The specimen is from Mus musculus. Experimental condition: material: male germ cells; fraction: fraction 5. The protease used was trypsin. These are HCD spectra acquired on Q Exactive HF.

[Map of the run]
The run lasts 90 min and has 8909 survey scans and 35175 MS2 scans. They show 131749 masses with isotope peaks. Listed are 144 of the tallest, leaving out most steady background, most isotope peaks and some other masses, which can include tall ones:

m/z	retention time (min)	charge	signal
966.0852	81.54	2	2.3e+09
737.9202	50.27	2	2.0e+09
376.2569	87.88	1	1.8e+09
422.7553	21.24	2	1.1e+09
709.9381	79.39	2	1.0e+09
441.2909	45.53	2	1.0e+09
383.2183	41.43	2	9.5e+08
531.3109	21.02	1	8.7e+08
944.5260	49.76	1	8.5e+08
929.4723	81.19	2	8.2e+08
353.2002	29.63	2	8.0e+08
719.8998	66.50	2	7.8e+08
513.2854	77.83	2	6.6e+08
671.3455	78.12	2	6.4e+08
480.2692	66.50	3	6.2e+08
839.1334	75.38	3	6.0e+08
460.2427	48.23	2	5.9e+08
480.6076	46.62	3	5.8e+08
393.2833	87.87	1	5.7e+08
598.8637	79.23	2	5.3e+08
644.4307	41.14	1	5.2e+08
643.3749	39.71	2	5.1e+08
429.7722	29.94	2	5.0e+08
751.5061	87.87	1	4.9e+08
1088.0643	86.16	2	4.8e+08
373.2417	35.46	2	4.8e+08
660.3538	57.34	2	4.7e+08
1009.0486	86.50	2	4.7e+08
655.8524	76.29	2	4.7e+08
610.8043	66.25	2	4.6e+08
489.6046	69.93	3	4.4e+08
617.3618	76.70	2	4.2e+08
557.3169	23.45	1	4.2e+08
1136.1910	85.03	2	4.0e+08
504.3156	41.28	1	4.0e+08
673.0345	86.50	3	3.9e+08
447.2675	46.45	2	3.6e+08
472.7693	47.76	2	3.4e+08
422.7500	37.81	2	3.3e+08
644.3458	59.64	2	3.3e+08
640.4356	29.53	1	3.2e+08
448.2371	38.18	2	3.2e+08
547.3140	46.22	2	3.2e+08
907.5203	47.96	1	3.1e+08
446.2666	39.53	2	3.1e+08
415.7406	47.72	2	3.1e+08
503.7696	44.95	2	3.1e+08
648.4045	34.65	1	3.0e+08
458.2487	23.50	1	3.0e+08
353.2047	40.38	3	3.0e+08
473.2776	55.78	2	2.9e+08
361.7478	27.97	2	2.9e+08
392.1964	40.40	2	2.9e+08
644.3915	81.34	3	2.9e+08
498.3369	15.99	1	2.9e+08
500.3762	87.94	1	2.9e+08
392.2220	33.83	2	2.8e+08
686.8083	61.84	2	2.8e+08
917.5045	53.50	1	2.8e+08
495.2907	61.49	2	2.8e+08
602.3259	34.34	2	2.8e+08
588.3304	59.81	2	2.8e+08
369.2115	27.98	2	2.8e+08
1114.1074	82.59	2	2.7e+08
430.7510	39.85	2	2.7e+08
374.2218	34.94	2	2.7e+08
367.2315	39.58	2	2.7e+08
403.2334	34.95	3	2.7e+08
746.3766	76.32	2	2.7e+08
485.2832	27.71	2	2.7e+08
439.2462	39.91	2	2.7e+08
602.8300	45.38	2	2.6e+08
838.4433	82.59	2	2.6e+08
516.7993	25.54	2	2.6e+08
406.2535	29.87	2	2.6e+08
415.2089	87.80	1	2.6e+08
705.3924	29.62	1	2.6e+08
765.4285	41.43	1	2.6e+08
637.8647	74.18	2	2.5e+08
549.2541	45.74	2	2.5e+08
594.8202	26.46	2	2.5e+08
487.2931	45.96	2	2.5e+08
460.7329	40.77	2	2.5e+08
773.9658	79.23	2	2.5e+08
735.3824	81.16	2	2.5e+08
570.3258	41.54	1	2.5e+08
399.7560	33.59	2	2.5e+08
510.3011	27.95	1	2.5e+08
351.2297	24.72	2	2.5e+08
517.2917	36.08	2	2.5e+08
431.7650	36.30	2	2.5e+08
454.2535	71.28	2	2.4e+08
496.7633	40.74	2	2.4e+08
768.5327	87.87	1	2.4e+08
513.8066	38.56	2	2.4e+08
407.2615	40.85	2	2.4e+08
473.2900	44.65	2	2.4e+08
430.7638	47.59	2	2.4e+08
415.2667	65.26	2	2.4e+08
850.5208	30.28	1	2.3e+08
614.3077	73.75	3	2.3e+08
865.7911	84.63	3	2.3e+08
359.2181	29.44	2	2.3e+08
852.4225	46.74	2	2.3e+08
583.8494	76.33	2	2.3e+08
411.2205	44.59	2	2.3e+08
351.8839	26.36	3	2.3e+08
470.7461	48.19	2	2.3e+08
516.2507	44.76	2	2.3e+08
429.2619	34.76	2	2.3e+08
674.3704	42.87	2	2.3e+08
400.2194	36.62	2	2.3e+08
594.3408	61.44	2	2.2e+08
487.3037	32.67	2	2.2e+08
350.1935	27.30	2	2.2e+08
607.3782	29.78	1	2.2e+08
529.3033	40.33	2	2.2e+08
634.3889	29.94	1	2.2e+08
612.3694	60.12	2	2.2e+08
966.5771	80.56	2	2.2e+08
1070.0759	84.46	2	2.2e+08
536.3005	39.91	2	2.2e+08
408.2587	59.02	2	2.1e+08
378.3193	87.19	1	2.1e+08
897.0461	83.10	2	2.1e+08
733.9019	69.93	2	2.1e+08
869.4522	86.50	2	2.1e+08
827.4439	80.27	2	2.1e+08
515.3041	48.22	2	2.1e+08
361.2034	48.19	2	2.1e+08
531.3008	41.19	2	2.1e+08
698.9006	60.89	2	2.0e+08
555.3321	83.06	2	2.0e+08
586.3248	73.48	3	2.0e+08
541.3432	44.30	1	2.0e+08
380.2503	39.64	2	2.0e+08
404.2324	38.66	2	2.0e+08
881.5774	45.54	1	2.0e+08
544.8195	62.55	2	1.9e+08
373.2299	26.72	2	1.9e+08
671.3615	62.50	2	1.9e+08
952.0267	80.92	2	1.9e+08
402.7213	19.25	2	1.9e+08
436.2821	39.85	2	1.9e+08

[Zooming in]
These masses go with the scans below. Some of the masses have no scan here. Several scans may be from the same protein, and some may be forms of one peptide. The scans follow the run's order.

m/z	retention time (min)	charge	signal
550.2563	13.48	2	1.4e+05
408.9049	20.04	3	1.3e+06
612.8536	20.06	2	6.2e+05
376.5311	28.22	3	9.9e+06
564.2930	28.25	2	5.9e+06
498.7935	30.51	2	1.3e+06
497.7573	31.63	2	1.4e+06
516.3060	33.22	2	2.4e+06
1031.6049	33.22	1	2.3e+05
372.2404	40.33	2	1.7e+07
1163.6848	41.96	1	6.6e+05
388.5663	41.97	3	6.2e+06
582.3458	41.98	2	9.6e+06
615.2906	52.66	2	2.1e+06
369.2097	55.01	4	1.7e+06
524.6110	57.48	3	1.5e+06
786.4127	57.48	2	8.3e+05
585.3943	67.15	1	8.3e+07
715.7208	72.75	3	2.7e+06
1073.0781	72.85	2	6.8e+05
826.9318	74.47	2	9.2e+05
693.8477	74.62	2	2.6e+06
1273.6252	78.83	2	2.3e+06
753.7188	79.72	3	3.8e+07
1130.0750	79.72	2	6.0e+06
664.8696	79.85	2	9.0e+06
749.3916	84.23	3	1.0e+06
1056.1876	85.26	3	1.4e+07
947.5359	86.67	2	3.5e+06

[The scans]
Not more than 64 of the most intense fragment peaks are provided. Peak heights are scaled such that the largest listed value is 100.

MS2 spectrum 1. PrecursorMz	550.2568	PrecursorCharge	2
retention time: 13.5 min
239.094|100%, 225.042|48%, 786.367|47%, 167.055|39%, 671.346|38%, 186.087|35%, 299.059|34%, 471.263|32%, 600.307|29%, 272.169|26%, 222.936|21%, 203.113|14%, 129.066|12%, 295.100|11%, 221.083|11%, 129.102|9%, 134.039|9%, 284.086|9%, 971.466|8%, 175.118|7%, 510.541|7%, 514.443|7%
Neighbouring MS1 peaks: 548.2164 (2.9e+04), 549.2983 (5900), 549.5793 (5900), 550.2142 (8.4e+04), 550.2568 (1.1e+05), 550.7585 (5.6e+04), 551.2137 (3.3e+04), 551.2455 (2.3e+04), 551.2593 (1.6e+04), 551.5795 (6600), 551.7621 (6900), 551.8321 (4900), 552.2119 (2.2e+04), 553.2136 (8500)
Assignments:
- b2, 129.07
- y1, 175.12
- b3, 186.09
- y2, 272.17
- y4, 471.26
- y5, 600.31
- y6, 671.35
- y7, 786.37
- y9, 971.47
Peptide: GAGQDAEAQPR - 0.99

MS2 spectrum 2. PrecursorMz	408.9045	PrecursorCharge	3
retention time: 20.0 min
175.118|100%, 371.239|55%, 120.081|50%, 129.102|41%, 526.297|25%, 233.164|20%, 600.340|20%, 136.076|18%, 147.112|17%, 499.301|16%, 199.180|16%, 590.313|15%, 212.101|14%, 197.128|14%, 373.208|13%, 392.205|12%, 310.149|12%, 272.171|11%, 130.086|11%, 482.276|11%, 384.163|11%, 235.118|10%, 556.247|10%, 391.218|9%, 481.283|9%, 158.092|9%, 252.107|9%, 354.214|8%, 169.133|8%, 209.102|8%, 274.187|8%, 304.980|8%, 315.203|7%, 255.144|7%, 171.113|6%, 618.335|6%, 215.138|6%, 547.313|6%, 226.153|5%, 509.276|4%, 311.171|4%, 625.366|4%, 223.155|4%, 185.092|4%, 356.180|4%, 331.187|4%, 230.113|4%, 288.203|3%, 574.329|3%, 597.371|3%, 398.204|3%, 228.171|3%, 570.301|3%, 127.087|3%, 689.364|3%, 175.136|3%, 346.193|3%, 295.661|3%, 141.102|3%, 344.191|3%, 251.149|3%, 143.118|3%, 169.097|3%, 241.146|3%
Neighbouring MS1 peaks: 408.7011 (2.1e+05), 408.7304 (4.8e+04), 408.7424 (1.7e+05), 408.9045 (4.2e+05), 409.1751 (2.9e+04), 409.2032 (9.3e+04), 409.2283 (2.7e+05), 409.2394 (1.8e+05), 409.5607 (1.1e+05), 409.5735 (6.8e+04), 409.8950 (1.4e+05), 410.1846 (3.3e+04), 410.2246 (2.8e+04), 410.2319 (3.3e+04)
Assignments:
- y1-17, 158.09
- y1, 175.12
- b2, 228.17
- y2, 274.19
- int PNV, 311.17
- b3, 315.20
- y3-17, 354.21
- y3, 371.24
- int VSPN, 398.20
- y4-17, 482.28
- y4, 499.30
- b5-17, 509.28
- b5, 526.30
- a6, 597.37
- y5, 600.34
- b6, 625.37
Peptide: KVSPNVTQPVR - 0.99

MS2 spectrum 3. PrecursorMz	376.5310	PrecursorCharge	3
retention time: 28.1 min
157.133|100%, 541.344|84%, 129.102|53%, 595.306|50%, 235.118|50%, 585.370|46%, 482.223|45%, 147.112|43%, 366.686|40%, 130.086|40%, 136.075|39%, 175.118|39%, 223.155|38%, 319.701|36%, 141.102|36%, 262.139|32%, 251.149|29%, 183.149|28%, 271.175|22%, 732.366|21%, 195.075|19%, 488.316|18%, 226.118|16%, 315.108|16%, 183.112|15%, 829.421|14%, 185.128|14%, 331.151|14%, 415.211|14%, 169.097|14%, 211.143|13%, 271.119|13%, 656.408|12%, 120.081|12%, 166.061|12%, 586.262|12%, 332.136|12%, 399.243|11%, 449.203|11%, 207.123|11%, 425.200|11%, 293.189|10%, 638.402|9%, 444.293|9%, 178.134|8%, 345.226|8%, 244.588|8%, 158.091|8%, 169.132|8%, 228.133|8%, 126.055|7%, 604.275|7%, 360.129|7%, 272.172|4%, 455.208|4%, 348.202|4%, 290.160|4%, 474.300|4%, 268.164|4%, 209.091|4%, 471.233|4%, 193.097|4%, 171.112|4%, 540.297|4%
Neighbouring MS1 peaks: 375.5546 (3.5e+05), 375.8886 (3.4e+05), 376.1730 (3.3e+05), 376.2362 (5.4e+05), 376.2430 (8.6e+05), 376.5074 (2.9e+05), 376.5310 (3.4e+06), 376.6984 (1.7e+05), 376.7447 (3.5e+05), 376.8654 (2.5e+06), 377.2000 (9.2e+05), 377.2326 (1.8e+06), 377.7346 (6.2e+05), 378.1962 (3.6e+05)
Assignments:
- y1-18, 129.10
- y1-17, 130.09
- immonium Y, 136.08
- y1, 147.11
- a2, 157.13
- b2, 185.13
- y2, 262.14
- a3, 271.18
- int PHI, 348.20
- y6^2, 366.69
- y7^2, 415.21
- y3, 425.20
- int IGYD, 449.20
- int HIGY, 471.23
- y4, 482.22
- y5, 595.31
- y6, 732.37
- y7, 829.42
Peptide: ALNPHIGYDK - 0.99

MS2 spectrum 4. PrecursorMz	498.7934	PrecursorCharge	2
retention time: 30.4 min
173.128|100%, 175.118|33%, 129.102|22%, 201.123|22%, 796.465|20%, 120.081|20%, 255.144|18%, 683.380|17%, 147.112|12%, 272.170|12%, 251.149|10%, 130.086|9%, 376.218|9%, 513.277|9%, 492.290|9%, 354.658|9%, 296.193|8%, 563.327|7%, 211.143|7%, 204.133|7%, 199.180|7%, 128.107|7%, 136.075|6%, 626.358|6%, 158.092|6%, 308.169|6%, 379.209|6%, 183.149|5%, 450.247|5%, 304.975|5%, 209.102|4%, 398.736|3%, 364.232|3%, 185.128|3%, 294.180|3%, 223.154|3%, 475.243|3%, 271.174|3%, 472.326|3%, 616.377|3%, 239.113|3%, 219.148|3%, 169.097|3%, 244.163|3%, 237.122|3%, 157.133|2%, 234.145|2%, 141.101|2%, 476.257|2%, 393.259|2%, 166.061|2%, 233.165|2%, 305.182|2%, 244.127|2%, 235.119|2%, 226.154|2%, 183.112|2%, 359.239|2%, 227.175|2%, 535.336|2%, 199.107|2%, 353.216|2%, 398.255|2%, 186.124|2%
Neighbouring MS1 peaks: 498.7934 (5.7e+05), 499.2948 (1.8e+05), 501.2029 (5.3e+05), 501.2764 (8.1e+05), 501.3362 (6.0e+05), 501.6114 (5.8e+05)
Assignments:
- y1-18, 129.10
- y1-17, 130.09
- y1, 147.11
- a2, 173.13
- b2-18, 183.11
- int IL-28, 199.18
- b2, 201.12
- int HA, 209.10
- int LH-28, 223.15
- int IL, 227.18
- y2, 234.15
- int LH, 251.15
- b3-18, 296.19
- y3, 305.18
- int GLH, 308.17
- b4-18, 353.22
- y4, 376.22
- int GLHA, 379.21
- y8^2, 398.74
- y5, 513.28
- y6, 626.36
- y7, 683.38
- y8, 796.47
Peptide: SILGLHAASK - 0.99

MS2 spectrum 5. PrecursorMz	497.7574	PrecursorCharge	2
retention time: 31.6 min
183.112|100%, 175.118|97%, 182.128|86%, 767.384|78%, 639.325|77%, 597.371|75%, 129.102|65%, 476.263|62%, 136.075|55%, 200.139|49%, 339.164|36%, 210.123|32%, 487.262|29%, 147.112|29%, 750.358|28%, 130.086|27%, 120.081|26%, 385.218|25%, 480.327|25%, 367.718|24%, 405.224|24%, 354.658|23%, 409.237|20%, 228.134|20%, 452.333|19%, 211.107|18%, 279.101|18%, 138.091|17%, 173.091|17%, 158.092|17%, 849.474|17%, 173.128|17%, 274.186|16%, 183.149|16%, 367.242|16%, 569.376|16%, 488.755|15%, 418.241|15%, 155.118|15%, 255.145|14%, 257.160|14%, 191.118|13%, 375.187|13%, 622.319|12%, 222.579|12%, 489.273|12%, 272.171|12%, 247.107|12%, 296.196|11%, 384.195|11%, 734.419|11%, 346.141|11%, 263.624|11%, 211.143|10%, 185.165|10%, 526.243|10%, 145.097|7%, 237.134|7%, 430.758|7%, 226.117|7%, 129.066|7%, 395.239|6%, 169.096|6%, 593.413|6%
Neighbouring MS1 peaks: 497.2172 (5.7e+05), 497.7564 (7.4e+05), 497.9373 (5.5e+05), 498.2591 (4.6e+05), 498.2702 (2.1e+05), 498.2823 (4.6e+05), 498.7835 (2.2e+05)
Assignments:
- immonium Y, 136.08
- y1-17, 158.09
- y1, 175.12
- a2, 200.14
- b2-18, 210.12
- b2-17, 211.11
- b2, 228.13
- y2-17, 257.16
- y2, 274.19
- b3-17, 339.16
- y6^2, 384.20
- y3, 405.22
- y4, 476.26
- precursor-18^2, 488.76
- y5, 639.33
- y6-17, 750.36
- y6, 767.38
Peptide: QVQYAMVR - 0.99

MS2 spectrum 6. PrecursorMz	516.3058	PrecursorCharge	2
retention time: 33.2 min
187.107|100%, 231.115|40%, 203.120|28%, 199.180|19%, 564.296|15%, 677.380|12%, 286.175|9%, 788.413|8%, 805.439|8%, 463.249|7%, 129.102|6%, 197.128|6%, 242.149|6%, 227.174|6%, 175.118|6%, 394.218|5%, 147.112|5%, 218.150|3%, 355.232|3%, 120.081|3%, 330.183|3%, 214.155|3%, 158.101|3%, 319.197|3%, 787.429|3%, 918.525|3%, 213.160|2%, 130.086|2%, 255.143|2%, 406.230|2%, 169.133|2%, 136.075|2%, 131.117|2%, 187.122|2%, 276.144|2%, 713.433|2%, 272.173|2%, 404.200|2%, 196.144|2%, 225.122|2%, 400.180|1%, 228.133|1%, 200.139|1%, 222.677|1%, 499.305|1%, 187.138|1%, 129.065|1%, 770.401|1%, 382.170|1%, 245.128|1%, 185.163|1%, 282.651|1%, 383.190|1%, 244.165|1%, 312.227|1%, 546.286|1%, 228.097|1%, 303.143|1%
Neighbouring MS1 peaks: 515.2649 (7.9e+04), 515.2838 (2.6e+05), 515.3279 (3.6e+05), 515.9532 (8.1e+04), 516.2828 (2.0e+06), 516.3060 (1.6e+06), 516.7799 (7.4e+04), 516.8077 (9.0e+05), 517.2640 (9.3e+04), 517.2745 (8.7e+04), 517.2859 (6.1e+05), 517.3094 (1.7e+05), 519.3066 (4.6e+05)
Assignments:
- y1-18, 129.10
- y1-17, 130.09
- y1, 147.11
- a2, 199.18
- y2-18, 200.14
- y2, 218.15
- b2, 227.17
- y6^2, 282.65
- y3, 319.20
- b3, 355.23
- y8-18^2, 394.22
- y4, 406.23
- y5, 463.25
- y6-18, 546.29
- y6, 564.30
- y7, 677.38
- y8-18, 787.43
- y8-17, 788.41
- y8, 805.44
- y9, 918.53
Peptide: ILQITGSTAK - 0.99

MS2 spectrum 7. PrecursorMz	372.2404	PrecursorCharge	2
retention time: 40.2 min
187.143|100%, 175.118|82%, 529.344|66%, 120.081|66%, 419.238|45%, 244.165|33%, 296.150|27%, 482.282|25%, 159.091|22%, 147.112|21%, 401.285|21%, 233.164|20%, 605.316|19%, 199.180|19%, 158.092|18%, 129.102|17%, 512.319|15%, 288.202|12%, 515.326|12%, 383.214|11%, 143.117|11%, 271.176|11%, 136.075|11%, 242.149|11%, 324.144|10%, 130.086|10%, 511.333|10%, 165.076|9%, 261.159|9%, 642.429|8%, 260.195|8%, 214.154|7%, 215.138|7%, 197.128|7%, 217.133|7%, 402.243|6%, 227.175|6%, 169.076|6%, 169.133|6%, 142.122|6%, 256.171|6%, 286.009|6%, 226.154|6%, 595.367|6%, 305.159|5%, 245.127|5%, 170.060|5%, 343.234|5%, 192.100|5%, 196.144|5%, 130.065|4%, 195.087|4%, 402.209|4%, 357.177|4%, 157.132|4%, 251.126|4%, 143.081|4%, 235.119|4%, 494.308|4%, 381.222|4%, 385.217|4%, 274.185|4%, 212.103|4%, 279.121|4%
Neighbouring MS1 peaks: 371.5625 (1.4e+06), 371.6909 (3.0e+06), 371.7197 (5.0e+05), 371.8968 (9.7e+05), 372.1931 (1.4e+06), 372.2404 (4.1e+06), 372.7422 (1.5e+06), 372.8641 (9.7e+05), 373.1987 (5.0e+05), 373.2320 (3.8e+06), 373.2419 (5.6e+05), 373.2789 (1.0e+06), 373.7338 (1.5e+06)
Assignments:
- y1-17, 158.09
- y1, 175.12
- a2, 187.14
- b2-18, 197.13
- b2, 215.14
- int LAG, 242.15
- y2-17, 271.18
- y2, 288.20
- y5-17, 512.32
- y5, 529.34
- y6, 642.43
Peptide: TLLAGIR - 0.35; TLGVVVR - 0.05
More than one peptide fits the precursor and some of the fragments.

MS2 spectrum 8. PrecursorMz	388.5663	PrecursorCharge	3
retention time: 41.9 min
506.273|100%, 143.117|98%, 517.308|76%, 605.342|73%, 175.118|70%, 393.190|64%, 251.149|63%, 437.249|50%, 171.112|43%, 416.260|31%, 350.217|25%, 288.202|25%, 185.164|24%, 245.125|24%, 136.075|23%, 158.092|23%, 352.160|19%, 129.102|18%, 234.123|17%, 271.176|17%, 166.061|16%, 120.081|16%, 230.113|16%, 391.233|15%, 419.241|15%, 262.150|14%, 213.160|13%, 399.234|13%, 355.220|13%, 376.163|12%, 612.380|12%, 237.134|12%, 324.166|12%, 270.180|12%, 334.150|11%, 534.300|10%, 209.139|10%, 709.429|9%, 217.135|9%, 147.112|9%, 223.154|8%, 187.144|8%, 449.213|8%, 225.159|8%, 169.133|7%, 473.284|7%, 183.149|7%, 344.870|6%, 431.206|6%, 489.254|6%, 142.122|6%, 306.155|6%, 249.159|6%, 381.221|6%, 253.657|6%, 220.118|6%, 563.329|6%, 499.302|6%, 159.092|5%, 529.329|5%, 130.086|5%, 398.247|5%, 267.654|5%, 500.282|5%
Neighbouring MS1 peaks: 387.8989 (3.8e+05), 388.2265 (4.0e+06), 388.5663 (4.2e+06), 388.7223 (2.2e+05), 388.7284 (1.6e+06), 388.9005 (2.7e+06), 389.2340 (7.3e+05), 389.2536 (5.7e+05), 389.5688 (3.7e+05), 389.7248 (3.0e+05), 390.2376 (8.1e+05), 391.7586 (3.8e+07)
Assignments:
- y1-17, 158.09
- y1, 175.12
- a2, 223.15
- b2, 251.15
- b5^2, 267.65
- y2-17, 271.18
- y2, 288.20
- int HVS-18, 306.16
- int HVS, 324.17
- b3, 350.22
- y6-18^2, 355.22
- y3-18, 398.25
- y3-17, 399.23
- y3, 416.26
- b4-18, 419.24
- b4, 437.25
- y4-18, 499.30
- y4-17, 500.28
- y4, 517.31
- b5, 534.30
- y5-18, 612.38
- y6-18, 709.43
Peptide: LHVSPLTQIR - 0.99

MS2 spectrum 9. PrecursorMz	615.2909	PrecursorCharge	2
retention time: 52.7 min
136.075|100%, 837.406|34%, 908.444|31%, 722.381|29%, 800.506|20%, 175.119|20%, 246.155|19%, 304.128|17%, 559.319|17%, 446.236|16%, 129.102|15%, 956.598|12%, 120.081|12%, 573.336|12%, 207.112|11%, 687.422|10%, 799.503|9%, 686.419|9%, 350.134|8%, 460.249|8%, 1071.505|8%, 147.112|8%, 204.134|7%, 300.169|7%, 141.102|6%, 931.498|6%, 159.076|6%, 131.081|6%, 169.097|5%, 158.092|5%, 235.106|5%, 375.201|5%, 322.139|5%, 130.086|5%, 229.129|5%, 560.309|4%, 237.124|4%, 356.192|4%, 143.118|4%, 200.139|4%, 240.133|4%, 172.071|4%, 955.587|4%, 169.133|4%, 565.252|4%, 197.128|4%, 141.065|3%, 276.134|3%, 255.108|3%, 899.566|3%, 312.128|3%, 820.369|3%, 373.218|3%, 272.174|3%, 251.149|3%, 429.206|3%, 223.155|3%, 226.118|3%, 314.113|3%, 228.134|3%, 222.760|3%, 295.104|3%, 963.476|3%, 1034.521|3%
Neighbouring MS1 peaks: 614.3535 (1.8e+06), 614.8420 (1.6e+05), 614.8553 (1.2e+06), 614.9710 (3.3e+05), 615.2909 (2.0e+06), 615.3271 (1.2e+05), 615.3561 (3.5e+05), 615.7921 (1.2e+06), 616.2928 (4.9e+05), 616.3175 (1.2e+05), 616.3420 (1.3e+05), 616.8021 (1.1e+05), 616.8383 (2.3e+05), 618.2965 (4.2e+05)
Assignments:
- a2, 131.08
- immonium Y, 136.08
- b2-18, 141.07
- y1-17, 158.09
- b2, 159.08
- y1, 175.12
- int YA-28, 207.11
- y2-17, 229.13
- int YA, 235.11
- y2, 246.16
- b3-18, 304.13
- b3, 322.14
- int YAD, 350.13
- y3, 375.20
- y4-17, 429.21
- y4, 446.24
- y5, 559.32
- y6, 722.38
- y7, 837.41
- y8, 908.44
- y9, 1071.51
Peptide: GTYADYLAEAR - 0.99

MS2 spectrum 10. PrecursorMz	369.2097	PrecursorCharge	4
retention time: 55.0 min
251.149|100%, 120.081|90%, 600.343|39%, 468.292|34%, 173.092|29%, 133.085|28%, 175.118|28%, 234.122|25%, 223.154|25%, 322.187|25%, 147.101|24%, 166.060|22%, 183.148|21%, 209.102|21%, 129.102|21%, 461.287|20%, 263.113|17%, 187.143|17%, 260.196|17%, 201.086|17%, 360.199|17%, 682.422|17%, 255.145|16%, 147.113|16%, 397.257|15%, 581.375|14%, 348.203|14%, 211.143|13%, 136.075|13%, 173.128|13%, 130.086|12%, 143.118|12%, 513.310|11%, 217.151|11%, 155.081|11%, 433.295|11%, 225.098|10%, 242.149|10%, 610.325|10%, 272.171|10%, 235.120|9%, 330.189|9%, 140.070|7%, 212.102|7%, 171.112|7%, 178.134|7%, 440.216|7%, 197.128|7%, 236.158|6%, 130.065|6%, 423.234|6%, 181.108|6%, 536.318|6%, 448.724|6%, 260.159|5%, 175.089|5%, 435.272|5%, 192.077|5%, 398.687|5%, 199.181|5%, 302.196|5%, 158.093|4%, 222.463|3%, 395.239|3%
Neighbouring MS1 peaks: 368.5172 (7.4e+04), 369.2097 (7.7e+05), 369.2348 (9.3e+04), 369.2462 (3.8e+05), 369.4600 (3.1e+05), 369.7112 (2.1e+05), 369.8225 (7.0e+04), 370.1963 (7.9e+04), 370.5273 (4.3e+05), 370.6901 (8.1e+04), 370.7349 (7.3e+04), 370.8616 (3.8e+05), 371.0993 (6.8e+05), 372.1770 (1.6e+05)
Assignments:
- y1-18, 129.10
- y1-17, 130.09
- y1, 147.11
- a2, 223.15
- b2, 251.15
- y2, 260.20
- int LAH, 322.19
- b3-18, 330.19
- b3, 348.20
- y3, 397.26
- int TLAH, 423.23
- a4, 433.30
- int LAHL, 435.27
- b4, 461.29
- y4, 468.29
- y5, 581.38
- y6, 682.42
Peptide: LHPIMAETLAHLK - 0.99

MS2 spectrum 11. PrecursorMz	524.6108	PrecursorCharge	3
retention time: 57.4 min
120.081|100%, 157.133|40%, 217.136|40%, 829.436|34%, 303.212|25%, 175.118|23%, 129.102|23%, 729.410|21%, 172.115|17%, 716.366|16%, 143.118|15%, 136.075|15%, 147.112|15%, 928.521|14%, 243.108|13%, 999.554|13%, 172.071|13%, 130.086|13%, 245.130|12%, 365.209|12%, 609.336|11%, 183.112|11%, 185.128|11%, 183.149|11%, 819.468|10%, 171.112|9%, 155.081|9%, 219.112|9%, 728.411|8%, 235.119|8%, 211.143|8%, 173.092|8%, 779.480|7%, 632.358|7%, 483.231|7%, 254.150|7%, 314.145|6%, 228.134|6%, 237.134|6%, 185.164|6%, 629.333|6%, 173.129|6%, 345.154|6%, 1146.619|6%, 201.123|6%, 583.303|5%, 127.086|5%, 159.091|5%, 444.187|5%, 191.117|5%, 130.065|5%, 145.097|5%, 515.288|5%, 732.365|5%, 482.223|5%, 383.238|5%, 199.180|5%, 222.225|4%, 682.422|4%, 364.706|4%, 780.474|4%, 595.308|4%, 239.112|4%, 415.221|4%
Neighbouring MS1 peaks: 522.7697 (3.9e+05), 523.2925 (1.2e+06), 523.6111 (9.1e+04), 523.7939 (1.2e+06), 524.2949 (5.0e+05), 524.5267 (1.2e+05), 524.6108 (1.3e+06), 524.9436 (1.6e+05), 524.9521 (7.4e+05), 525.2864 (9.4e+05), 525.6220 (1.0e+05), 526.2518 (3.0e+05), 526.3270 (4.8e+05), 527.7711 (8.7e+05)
Against scan 3, the neutral mass is about 444.24 Da heavier. The peaks in common include that scan's y1, y4, y5, y6 and y7^2.
Assignments:
- y1-18, 129.10
- y1-17, 130.09
- immonium Y, 136.08
- y1, 147.11
- a2, 217.14
- b2, 245.13
- y7^2, 415.22
- y4, 482.22
- y5, 595.31
- y6, 732.37
Peptide: MLVTALNPHIGYDK - 0.90

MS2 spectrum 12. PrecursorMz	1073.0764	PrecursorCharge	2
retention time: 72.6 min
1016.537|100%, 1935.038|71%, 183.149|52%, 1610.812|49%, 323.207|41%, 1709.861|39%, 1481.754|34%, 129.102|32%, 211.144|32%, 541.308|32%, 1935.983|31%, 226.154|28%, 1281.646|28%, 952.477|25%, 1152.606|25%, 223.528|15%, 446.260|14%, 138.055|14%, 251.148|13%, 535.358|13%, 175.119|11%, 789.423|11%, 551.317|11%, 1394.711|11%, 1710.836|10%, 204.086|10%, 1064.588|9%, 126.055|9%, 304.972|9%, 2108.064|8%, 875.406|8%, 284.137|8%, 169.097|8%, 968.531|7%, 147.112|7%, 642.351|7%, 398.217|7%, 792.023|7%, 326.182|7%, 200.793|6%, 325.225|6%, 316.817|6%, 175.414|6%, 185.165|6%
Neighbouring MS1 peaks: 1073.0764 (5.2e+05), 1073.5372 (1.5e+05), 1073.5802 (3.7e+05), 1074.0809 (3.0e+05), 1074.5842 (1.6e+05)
Assignments:
- int PA, 169.10
- y1, 175.12
- a2, 183.15
- b2, 211.14
- int PK, 226.15
- int PPK, 323.21
- int PKV, 325.23
- y3-17, 326.18
- b5, 535.36
- y5, 541.31
- int PPKVE, 551.32
- y6, 642.35
- y7, 789.42
- y8, 952.48
- y18^2, 1016.54
- precursor-17^2, 1064.59
- y10, 1152.61
- y11, 1281.65
- y12, 1394.71
- y13, 1481.75
- y14, 1610.81
- y15, 1709.86
- y17, 1935.04
Peptide: LPPKVESLESLYFTPTPAR - 0.99

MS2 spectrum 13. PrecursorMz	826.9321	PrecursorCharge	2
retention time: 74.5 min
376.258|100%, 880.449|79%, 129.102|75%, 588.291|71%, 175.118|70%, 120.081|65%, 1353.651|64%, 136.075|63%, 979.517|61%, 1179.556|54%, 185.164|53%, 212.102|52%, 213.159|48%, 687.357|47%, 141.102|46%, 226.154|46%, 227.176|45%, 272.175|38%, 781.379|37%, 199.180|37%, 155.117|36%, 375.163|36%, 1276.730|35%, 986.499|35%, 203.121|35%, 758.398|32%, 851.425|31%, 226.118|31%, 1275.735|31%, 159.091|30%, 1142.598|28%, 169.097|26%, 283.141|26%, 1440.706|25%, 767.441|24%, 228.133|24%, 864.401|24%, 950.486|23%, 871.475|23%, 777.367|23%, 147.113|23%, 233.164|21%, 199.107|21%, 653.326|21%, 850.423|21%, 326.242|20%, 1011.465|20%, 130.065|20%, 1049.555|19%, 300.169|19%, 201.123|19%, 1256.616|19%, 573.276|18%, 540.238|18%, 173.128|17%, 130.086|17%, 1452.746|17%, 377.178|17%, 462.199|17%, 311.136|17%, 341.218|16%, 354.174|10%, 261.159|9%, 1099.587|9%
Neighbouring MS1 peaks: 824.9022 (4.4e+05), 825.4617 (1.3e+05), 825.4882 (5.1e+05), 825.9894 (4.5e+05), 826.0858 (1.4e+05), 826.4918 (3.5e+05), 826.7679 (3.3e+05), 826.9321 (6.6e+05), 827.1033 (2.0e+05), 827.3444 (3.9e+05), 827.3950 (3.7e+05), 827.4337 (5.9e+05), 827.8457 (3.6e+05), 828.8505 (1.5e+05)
Assignments:
- immonium Y, 136.08
- y1, 175.12
- a2, 185.16
- b2, 213.16
- int VQL, 341.22
- int PNY, 375.16
- y3, 377.18
- int SPNY, 462.20
- y4, 540.24
- y5, 653.33
- y6, 781.38
- y7, 880.45
- y8, 979.52
- y10, 1256.62
- y12, 1440.71
Peptide: VLSPNYVVQLYSDR - 0.99

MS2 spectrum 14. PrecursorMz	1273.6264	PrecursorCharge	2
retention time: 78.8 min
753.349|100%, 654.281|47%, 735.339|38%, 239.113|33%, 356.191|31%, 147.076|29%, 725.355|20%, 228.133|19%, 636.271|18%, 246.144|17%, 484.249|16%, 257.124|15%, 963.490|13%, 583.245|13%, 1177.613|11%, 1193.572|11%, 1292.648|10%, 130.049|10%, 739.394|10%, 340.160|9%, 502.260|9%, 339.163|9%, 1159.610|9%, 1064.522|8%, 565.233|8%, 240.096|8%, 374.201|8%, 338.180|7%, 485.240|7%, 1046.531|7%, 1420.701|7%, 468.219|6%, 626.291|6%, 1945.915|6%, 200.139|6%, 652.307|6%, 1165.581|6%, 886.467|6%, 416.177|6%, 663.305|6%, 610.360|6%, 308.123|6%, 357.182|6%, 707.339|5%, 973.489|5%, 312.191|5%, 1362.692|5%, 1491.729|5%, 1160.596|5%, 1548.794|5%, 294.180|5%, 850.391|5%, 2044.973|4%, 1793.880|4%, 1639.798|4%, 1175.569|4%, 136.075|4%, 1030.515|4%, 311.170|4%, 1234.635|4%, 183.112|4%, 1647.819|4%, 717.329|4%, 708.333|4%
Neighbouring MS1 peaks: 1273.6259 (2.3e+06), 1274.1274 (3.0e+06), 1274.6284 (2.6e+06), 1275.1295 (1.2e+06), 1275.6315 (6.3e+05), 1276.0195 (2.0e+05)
Assignments:
- y1-17, 130.05
- immonium Y, 136.08
- y1, 147.08
- y2-18, 228.13
- b2, 239.11
- y2, 246.14
- int QQ, 257.12
- int PLT-18, 294.18
- int SGY, 308.12
- int PLT, 312.19
- b3, 340.16
- y3-18, 356.19
- y3, 374.20
- int TQDA, 416.18
- b4, 468.22
- y4-18, 484.25
- y4-17, 485.24
- y4, 502.26
- b5-18, 565.23
- b5, 583.25
- b6-18, 636.27
- b6, 654.28
- a7, 725.36
- b7-18, 735.34
- b7, 753.35
- b8, 850.39
- b9, 963.49
- b10-18, 1046.53
- b10, 1064.52
- b11-18, 1159.61
- b11-17, 1160.60
- b11, 1177.61
- b12, 1234.64
- b13, 1362.69
- b14, 1491.73
- y16, 1793.88
- b18, 1945.92
- b19, 2044.97
Peptide: THTQDAVPLTLGQEFSGYVQQVQ - 0.99

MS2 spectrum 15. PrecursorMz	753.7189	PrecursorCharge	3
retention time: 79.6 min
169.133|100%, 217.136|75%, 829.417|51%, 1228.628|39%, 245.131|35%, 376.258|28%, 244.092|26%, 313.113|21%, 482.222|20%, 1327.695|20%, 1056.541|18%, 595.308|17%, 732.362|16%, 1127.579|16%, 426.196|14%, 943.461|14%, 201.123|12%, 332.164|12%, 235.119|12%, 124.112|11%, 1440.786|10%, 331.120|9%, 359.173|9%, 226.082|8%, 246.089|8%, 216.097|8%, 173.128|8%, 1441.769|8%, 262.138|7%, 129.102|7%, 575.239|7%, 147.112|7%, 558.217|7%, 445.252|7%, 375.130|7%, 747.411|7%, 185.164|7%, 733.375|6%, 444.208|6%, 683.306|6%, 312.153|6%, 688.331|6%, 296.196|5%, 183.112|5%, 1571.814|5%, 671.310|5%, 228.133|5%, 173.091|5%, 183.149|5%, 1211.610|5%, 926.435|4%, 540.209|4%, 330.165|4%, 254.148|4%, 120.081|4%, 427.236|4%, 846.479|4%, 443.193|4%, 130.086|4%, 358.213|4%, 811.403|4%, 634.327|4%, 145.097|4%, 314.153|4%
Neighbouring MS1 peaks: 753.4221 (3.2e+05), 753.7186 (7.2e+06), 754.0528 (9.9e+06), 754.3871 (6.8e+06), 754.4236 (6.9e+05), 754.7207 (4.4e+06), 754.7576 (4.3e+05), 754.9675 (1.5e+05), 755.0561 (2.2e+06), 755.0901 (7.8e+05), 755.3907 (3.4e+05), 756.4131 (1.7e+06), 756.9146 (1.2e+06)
Compared with scan 11, the neutral mass is about 687.32 Da heavier. The peaks in common include scan 11's y1, y4, y5 and y6.
Assignments:
- y1-18, 129.10
- y1-17, 130.09
- int TA-28, 145.10
- y1, 147.11
- int TA, 173.09
- int SL-28, 173.13
- int SL-18, 183.11
- int SL, 201.12
- int NE-28, 216.10
- a2, 217.14
- int NE-18, 226.08
- int LN, 228.13
- int PH, 235.12
- int NE, 244.09
- b2, 245.13
- int MN, 246.09
- y2, 262.14
- int ESL-18, 312.15
- int SLM-18, 314.15
- int ESL, 330.17
- int SLM, 332.16
- int LML, 358.21
- b3, 359.17
- int MNE, 375.13
- int NESL, 444.21
- y4, 482.22
- b5-17, 558.22
- y5, 595.31
- y17^3, 634.33
- b6-17, 671.31
- b6, 688.33
- y6, 732.36
- y7-18, 811.40
- y7, 829.42
- y8-17, 926.44
- y8, 943.46
- y9, 1056.54
- y10, 1127.58
- y11-17, 1211.61
- y11, 1228.63
- y12, 1327.70
- y13, 1440.79
- y14, 1571.81
Peptide: LMNESLMLVTALNPHIGYDK - 0.99

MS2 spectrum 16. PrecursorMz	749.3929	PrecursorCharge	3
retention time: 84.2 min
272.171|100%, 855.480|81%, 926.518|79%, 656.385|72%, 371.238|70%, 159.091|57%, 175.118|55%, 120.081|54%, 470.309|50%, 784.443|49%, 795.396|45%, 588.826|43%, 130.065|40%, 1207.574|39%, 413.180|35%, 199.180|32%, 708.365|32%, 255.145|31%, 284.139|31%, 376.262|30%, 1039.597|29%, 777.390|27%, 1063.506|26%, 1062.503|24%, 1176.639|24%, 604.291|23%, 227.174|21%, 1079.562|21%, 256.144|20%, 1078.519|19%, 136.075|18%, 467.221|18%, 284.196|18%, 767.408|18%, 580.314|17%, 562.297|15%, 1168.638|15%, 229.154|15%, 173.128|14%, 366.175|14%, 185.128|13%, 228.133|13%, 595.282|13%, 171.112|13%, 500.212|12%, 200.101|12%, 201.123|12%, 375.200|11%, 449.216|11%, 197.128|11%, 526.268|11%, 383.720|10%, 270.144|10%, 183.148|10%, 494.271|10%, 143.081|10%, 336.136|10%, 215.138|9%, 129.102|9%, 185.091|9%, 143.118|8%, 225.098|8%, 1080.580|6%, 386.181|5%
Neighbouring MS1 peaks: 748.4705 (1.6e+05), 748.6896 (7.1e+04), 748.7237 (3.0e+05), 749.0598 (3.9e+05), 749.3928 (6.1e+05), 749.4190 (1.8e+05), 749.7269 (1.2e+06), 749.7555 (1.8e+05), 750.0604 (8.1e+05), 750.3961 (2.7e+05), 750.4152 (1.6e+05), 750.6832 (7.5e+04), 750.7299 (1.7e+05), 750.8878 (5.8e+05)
Assignments:
- int AA, 143.08
- immonium W, 159.09
- y1, 175.12
- int SP, 185.09
- int IA, 185.13
- int VP, 197.13
- int AQ, 200.10
- a2, 201.12
- int TL, 215.14
- y2-17, 255.15
- int PW-28, 256.14
- y2, 272.17
- int PW, 284.14
- b3, 366.18
- y3, 371.24
- int AQW, 386.18
- int PWE, 413.18
- b4-18, 449.22
- b4, 467.22
- y4, 470.31
- int SPWE, 500.21
- int PWEI, 526.27
- b5-18, 562.30
- b10-18^2, 595.28
- b10^2, 604.29
- y5, 656.39
- b6, 708.37
- b7-18, 777.39
- y6, 784.44
- b7, 795.40
- y7, 855.48
- y8, 926.52
- y9, 1039.60
- b9, 1078.52
- y10, 1168.64
- b10, 1207.57
Peptide: LDHTLQSPWEIAAQWVVPR - 0.99

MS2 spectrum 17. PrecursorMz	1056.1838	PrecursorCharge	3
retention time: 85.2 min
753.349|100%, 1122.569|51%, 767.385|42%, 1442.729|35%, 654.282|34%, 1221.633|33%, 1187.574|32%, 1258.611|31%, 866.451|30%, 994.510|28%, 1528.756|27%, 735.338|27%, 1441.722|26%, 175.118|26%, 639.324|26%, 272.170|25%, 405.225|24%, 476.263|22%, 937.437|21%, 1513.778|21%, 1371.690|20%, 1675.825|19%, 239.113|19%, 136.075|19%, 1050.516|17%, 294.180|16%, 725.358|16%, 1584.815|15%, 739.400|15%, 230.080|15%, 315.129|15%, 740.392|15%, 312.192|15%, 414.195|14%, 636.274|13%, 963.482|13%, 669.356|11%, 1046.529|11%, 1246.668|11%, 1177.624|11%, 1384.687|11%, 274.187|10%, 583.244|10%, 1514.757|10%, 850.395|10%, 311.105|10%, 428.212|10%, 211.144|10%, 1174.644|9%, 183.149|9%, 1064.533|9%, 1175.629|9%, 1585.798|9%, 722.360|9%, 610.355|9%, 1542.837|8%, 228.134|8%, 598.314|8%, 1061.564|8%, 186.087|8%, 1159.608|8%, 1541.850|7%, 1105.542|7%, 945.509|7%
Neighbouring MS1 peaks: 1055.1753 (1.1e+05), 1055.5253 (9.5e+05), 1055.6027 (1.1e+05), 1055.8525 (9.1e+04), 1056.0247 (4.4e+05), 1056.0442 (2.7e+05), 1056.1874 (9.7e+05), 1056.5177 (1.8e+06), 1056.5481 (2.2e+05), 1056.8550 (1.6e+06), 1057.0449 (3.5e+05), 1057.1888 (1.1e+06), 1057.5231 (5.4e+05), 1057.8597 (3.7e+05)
Compared with scan 14, the neutral mass is about 620.29 Da heavier. Shared peaks include scan 14's b2, b5, b6, b7, b8, b9, b10 and b11. Moved by the same mass: that scan's y1 to 767.39 (y6 here), y2 to 866.45 (y7 here), y3 to 994.51 (y8 here), y4 to 1122.57 (y9 here).
Assignments:
- immonium Y, 136.08
- y1, 175.12
- int PL-28, 183.15
- int GQ, 186.09
- int PL, 211.14
- int VQ, 228.13
- b2, 239.11
- y2, 274.19
- int PLT-18, 294.18
- int PLT, 312.19
- int QDA, 315.13
- y3, 405.23
- int QDAV, 414.20
- int LGQE, 428.21
- y4, 476.26
- b5, 583.24
- int PLTLGQ, 610.36
- b6-18, 636.27
- y5, 639.32
- b6, 654.28
- a7, 725.36
- b7-18, 735.34
- b7, 753.35
- y6, 767.39
- b8, 850.40
- y7, 866.45
- b9, 963.48
- y8, 994.51
- b10-18, 1046.53
- precursor-17^3, 1050.52
- b10, 1064.53
- y9-17, 1105.54
- y9, 1122.57
- b11-18, 1159.61
- b11, 1177.62
- y10, 1221.63
- y11, 1384.69
- y12, 1441.72
- y12 M+1, 1442.73
- y13, 1528.76
- y14, 1675.83
Peptide: THTQDAVPLTLGQEFSGYVQQVQYAMVR - 0.99

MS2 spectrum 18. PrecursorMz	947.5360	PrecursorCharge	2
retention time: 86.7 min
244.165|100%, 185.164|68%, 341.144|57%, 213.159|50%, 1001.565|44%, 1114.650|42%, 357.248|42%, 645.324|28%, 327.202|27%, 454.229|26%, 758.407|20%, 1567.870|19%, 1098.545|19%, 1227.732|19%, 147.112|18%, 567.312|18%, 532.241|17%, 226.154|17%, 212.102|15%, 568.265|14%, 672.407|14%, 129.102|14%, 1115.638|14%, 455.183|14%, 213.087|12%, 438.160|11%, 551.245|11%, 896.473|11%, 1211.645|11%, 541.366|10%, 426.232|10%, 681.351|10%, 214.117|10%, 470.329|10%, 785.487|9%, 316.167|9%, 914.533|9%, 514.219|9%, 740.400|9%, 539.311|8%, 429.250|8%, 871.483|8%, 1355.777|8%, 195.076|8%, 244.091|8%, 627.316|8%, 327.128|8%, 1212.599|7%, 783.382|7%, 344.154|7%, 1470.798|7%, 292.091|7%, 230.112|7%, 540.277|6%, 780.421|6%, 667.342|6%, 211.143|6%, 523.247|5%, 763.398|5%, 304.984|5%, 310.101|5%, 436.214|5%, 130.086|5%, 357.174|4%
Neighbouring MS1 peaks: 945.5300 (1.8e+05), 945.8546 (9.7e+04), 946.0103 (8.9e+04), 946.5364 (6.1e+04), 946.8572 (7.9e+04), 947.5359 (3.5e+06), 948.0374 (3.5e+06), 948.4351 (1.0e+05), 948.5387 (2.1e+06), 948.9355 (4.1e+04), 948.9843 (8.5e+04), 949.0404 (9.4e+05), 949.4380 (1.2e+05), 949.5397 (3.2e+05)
Assignments:
- y1-18, 129.10
- y1-17, 130.09
- y1, 147.11
- a2, 185.16
- int LP, 211.14
- int NP, 212.10
- int PD, 213.09
- b2, 213.16
- int VN, 214.12
- y2-18, 226.15
- int DQ, 244.09
- y2, 244.17
- int IMA, 316.17
- int NPD, 327.13
- b3, 327.20
- int PDQ, 341.14
- int DQL, 357.17
- y3, 357.25
- int IMAI, 429.25
- int PDQL, 454.23
- int NPDQ, 455.18
- y4, 470.33
- y5, 541.37
- int PDQLL, 567.31
- b6, 667.34
- y6, 672.41
- b7-17, 763.40
- b7, 780.42
- y7, 785.49
- y8, 914.53
- y9, 1001.57
- y10, 1114.65
- y11, 1227.73
- y12, 1355.78
- y14, 1567.87
Peptide: LVNPDQLLSEIMAILPK - 0.99

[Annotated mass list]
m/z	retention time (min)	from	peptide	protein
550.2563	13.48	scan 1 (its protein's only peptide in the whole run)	GAGQDAEAQPR	Sharpin (rests on one peptide)
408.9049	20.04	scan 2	KVSPNVTQPVR	Nol9
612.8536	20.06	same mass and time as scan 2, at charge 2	KVSPNVTQPVR	Nol9
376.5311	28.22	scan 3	ALNPHIGYDK	Fh
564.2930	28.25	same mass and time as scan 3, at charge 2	ALNPHIGYDK	Fh
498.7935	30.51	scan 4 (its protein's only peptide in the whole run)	SILGLHAASK	Ehmt1 (rests on one peptide)
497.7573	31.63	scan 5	QVQYAMVR	Fh
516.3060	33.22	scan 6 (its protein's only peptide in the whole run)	ILQITGSTAK	Rapgef6 (rests on one peptide)
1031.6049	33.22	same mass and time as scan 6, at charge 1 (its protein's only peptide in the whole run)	ILQITGSTAK	Rapgef6 (rests on one peptide)
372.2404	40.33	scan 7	TLLAGIR (only a guess)	-
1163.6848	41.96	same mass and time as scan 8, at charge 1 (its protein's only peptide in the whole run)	LHVSPLTQIR	Ppwd1 (rests on one peptide)
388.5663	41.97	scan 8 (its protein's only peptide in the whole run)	LHVSPLTQIR	Ppwd1 (rests on one peptide)
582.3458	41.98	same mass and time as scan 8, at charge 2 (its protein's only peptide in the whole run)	LHVSPLTQIR	Ppwd1 (rests on one peptide)
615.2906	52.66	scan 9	GTYADYLAEAR	Cops7a
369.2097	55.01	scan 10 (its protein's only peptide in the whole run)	LHPIMAETLAHLK	Shoc1 (rests on one peptide)
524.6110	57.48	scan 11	MLVTALNPHIGYDK	Fh
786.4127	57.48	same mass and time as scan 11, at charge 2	MLVTALNPHIGYDK	Fh
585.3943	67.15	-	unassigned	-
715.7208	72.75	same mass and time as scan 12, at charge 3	LPPKVESLESLYFTPTPAR	Numa1
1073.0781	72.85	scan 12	LPPKVESLESLYFTPTPAR	Numa1
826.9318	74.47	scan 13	VLSPNYVVQLYSDR	Nol9
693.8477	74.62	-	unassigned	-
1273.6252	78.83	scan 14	THTQDAVPLTLGQEFSGYVQQVQ	Fh
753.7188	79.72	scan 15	LMNESLMLVTALNPHIGYDK	Fh
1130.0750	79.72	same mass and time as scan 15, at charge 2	LMNESLMLVTALNPHIGYDK	Fh
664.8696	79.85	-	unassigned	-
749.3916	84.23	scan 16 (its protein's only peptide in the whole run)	LDHTLQSPWEIAAQWVVPR	Fam20b (rests on one peptide)
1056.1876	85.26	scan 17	THTQDAVPLTLGQEFSGYVQQVQYAMVR	Fh
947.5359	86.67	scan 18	LVNPDQLLSEIMAILPK	Melk

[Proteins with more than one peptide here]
- Scans 2 and 13: 2 peptides of Polynucleotide 5'-hydroxyl-kinase NOL9 (Nol9, Q3TZX8). These scans cover residues 126-136 and 441-454 of its 714 residues.
- Scans 3, 5, 11, 14, 15 and 17: 6 peptides of Fumarate hydratase, mitochondrial (Fh, P97807). These scans cover residues 231-258 and 445-464 of its 507 residues.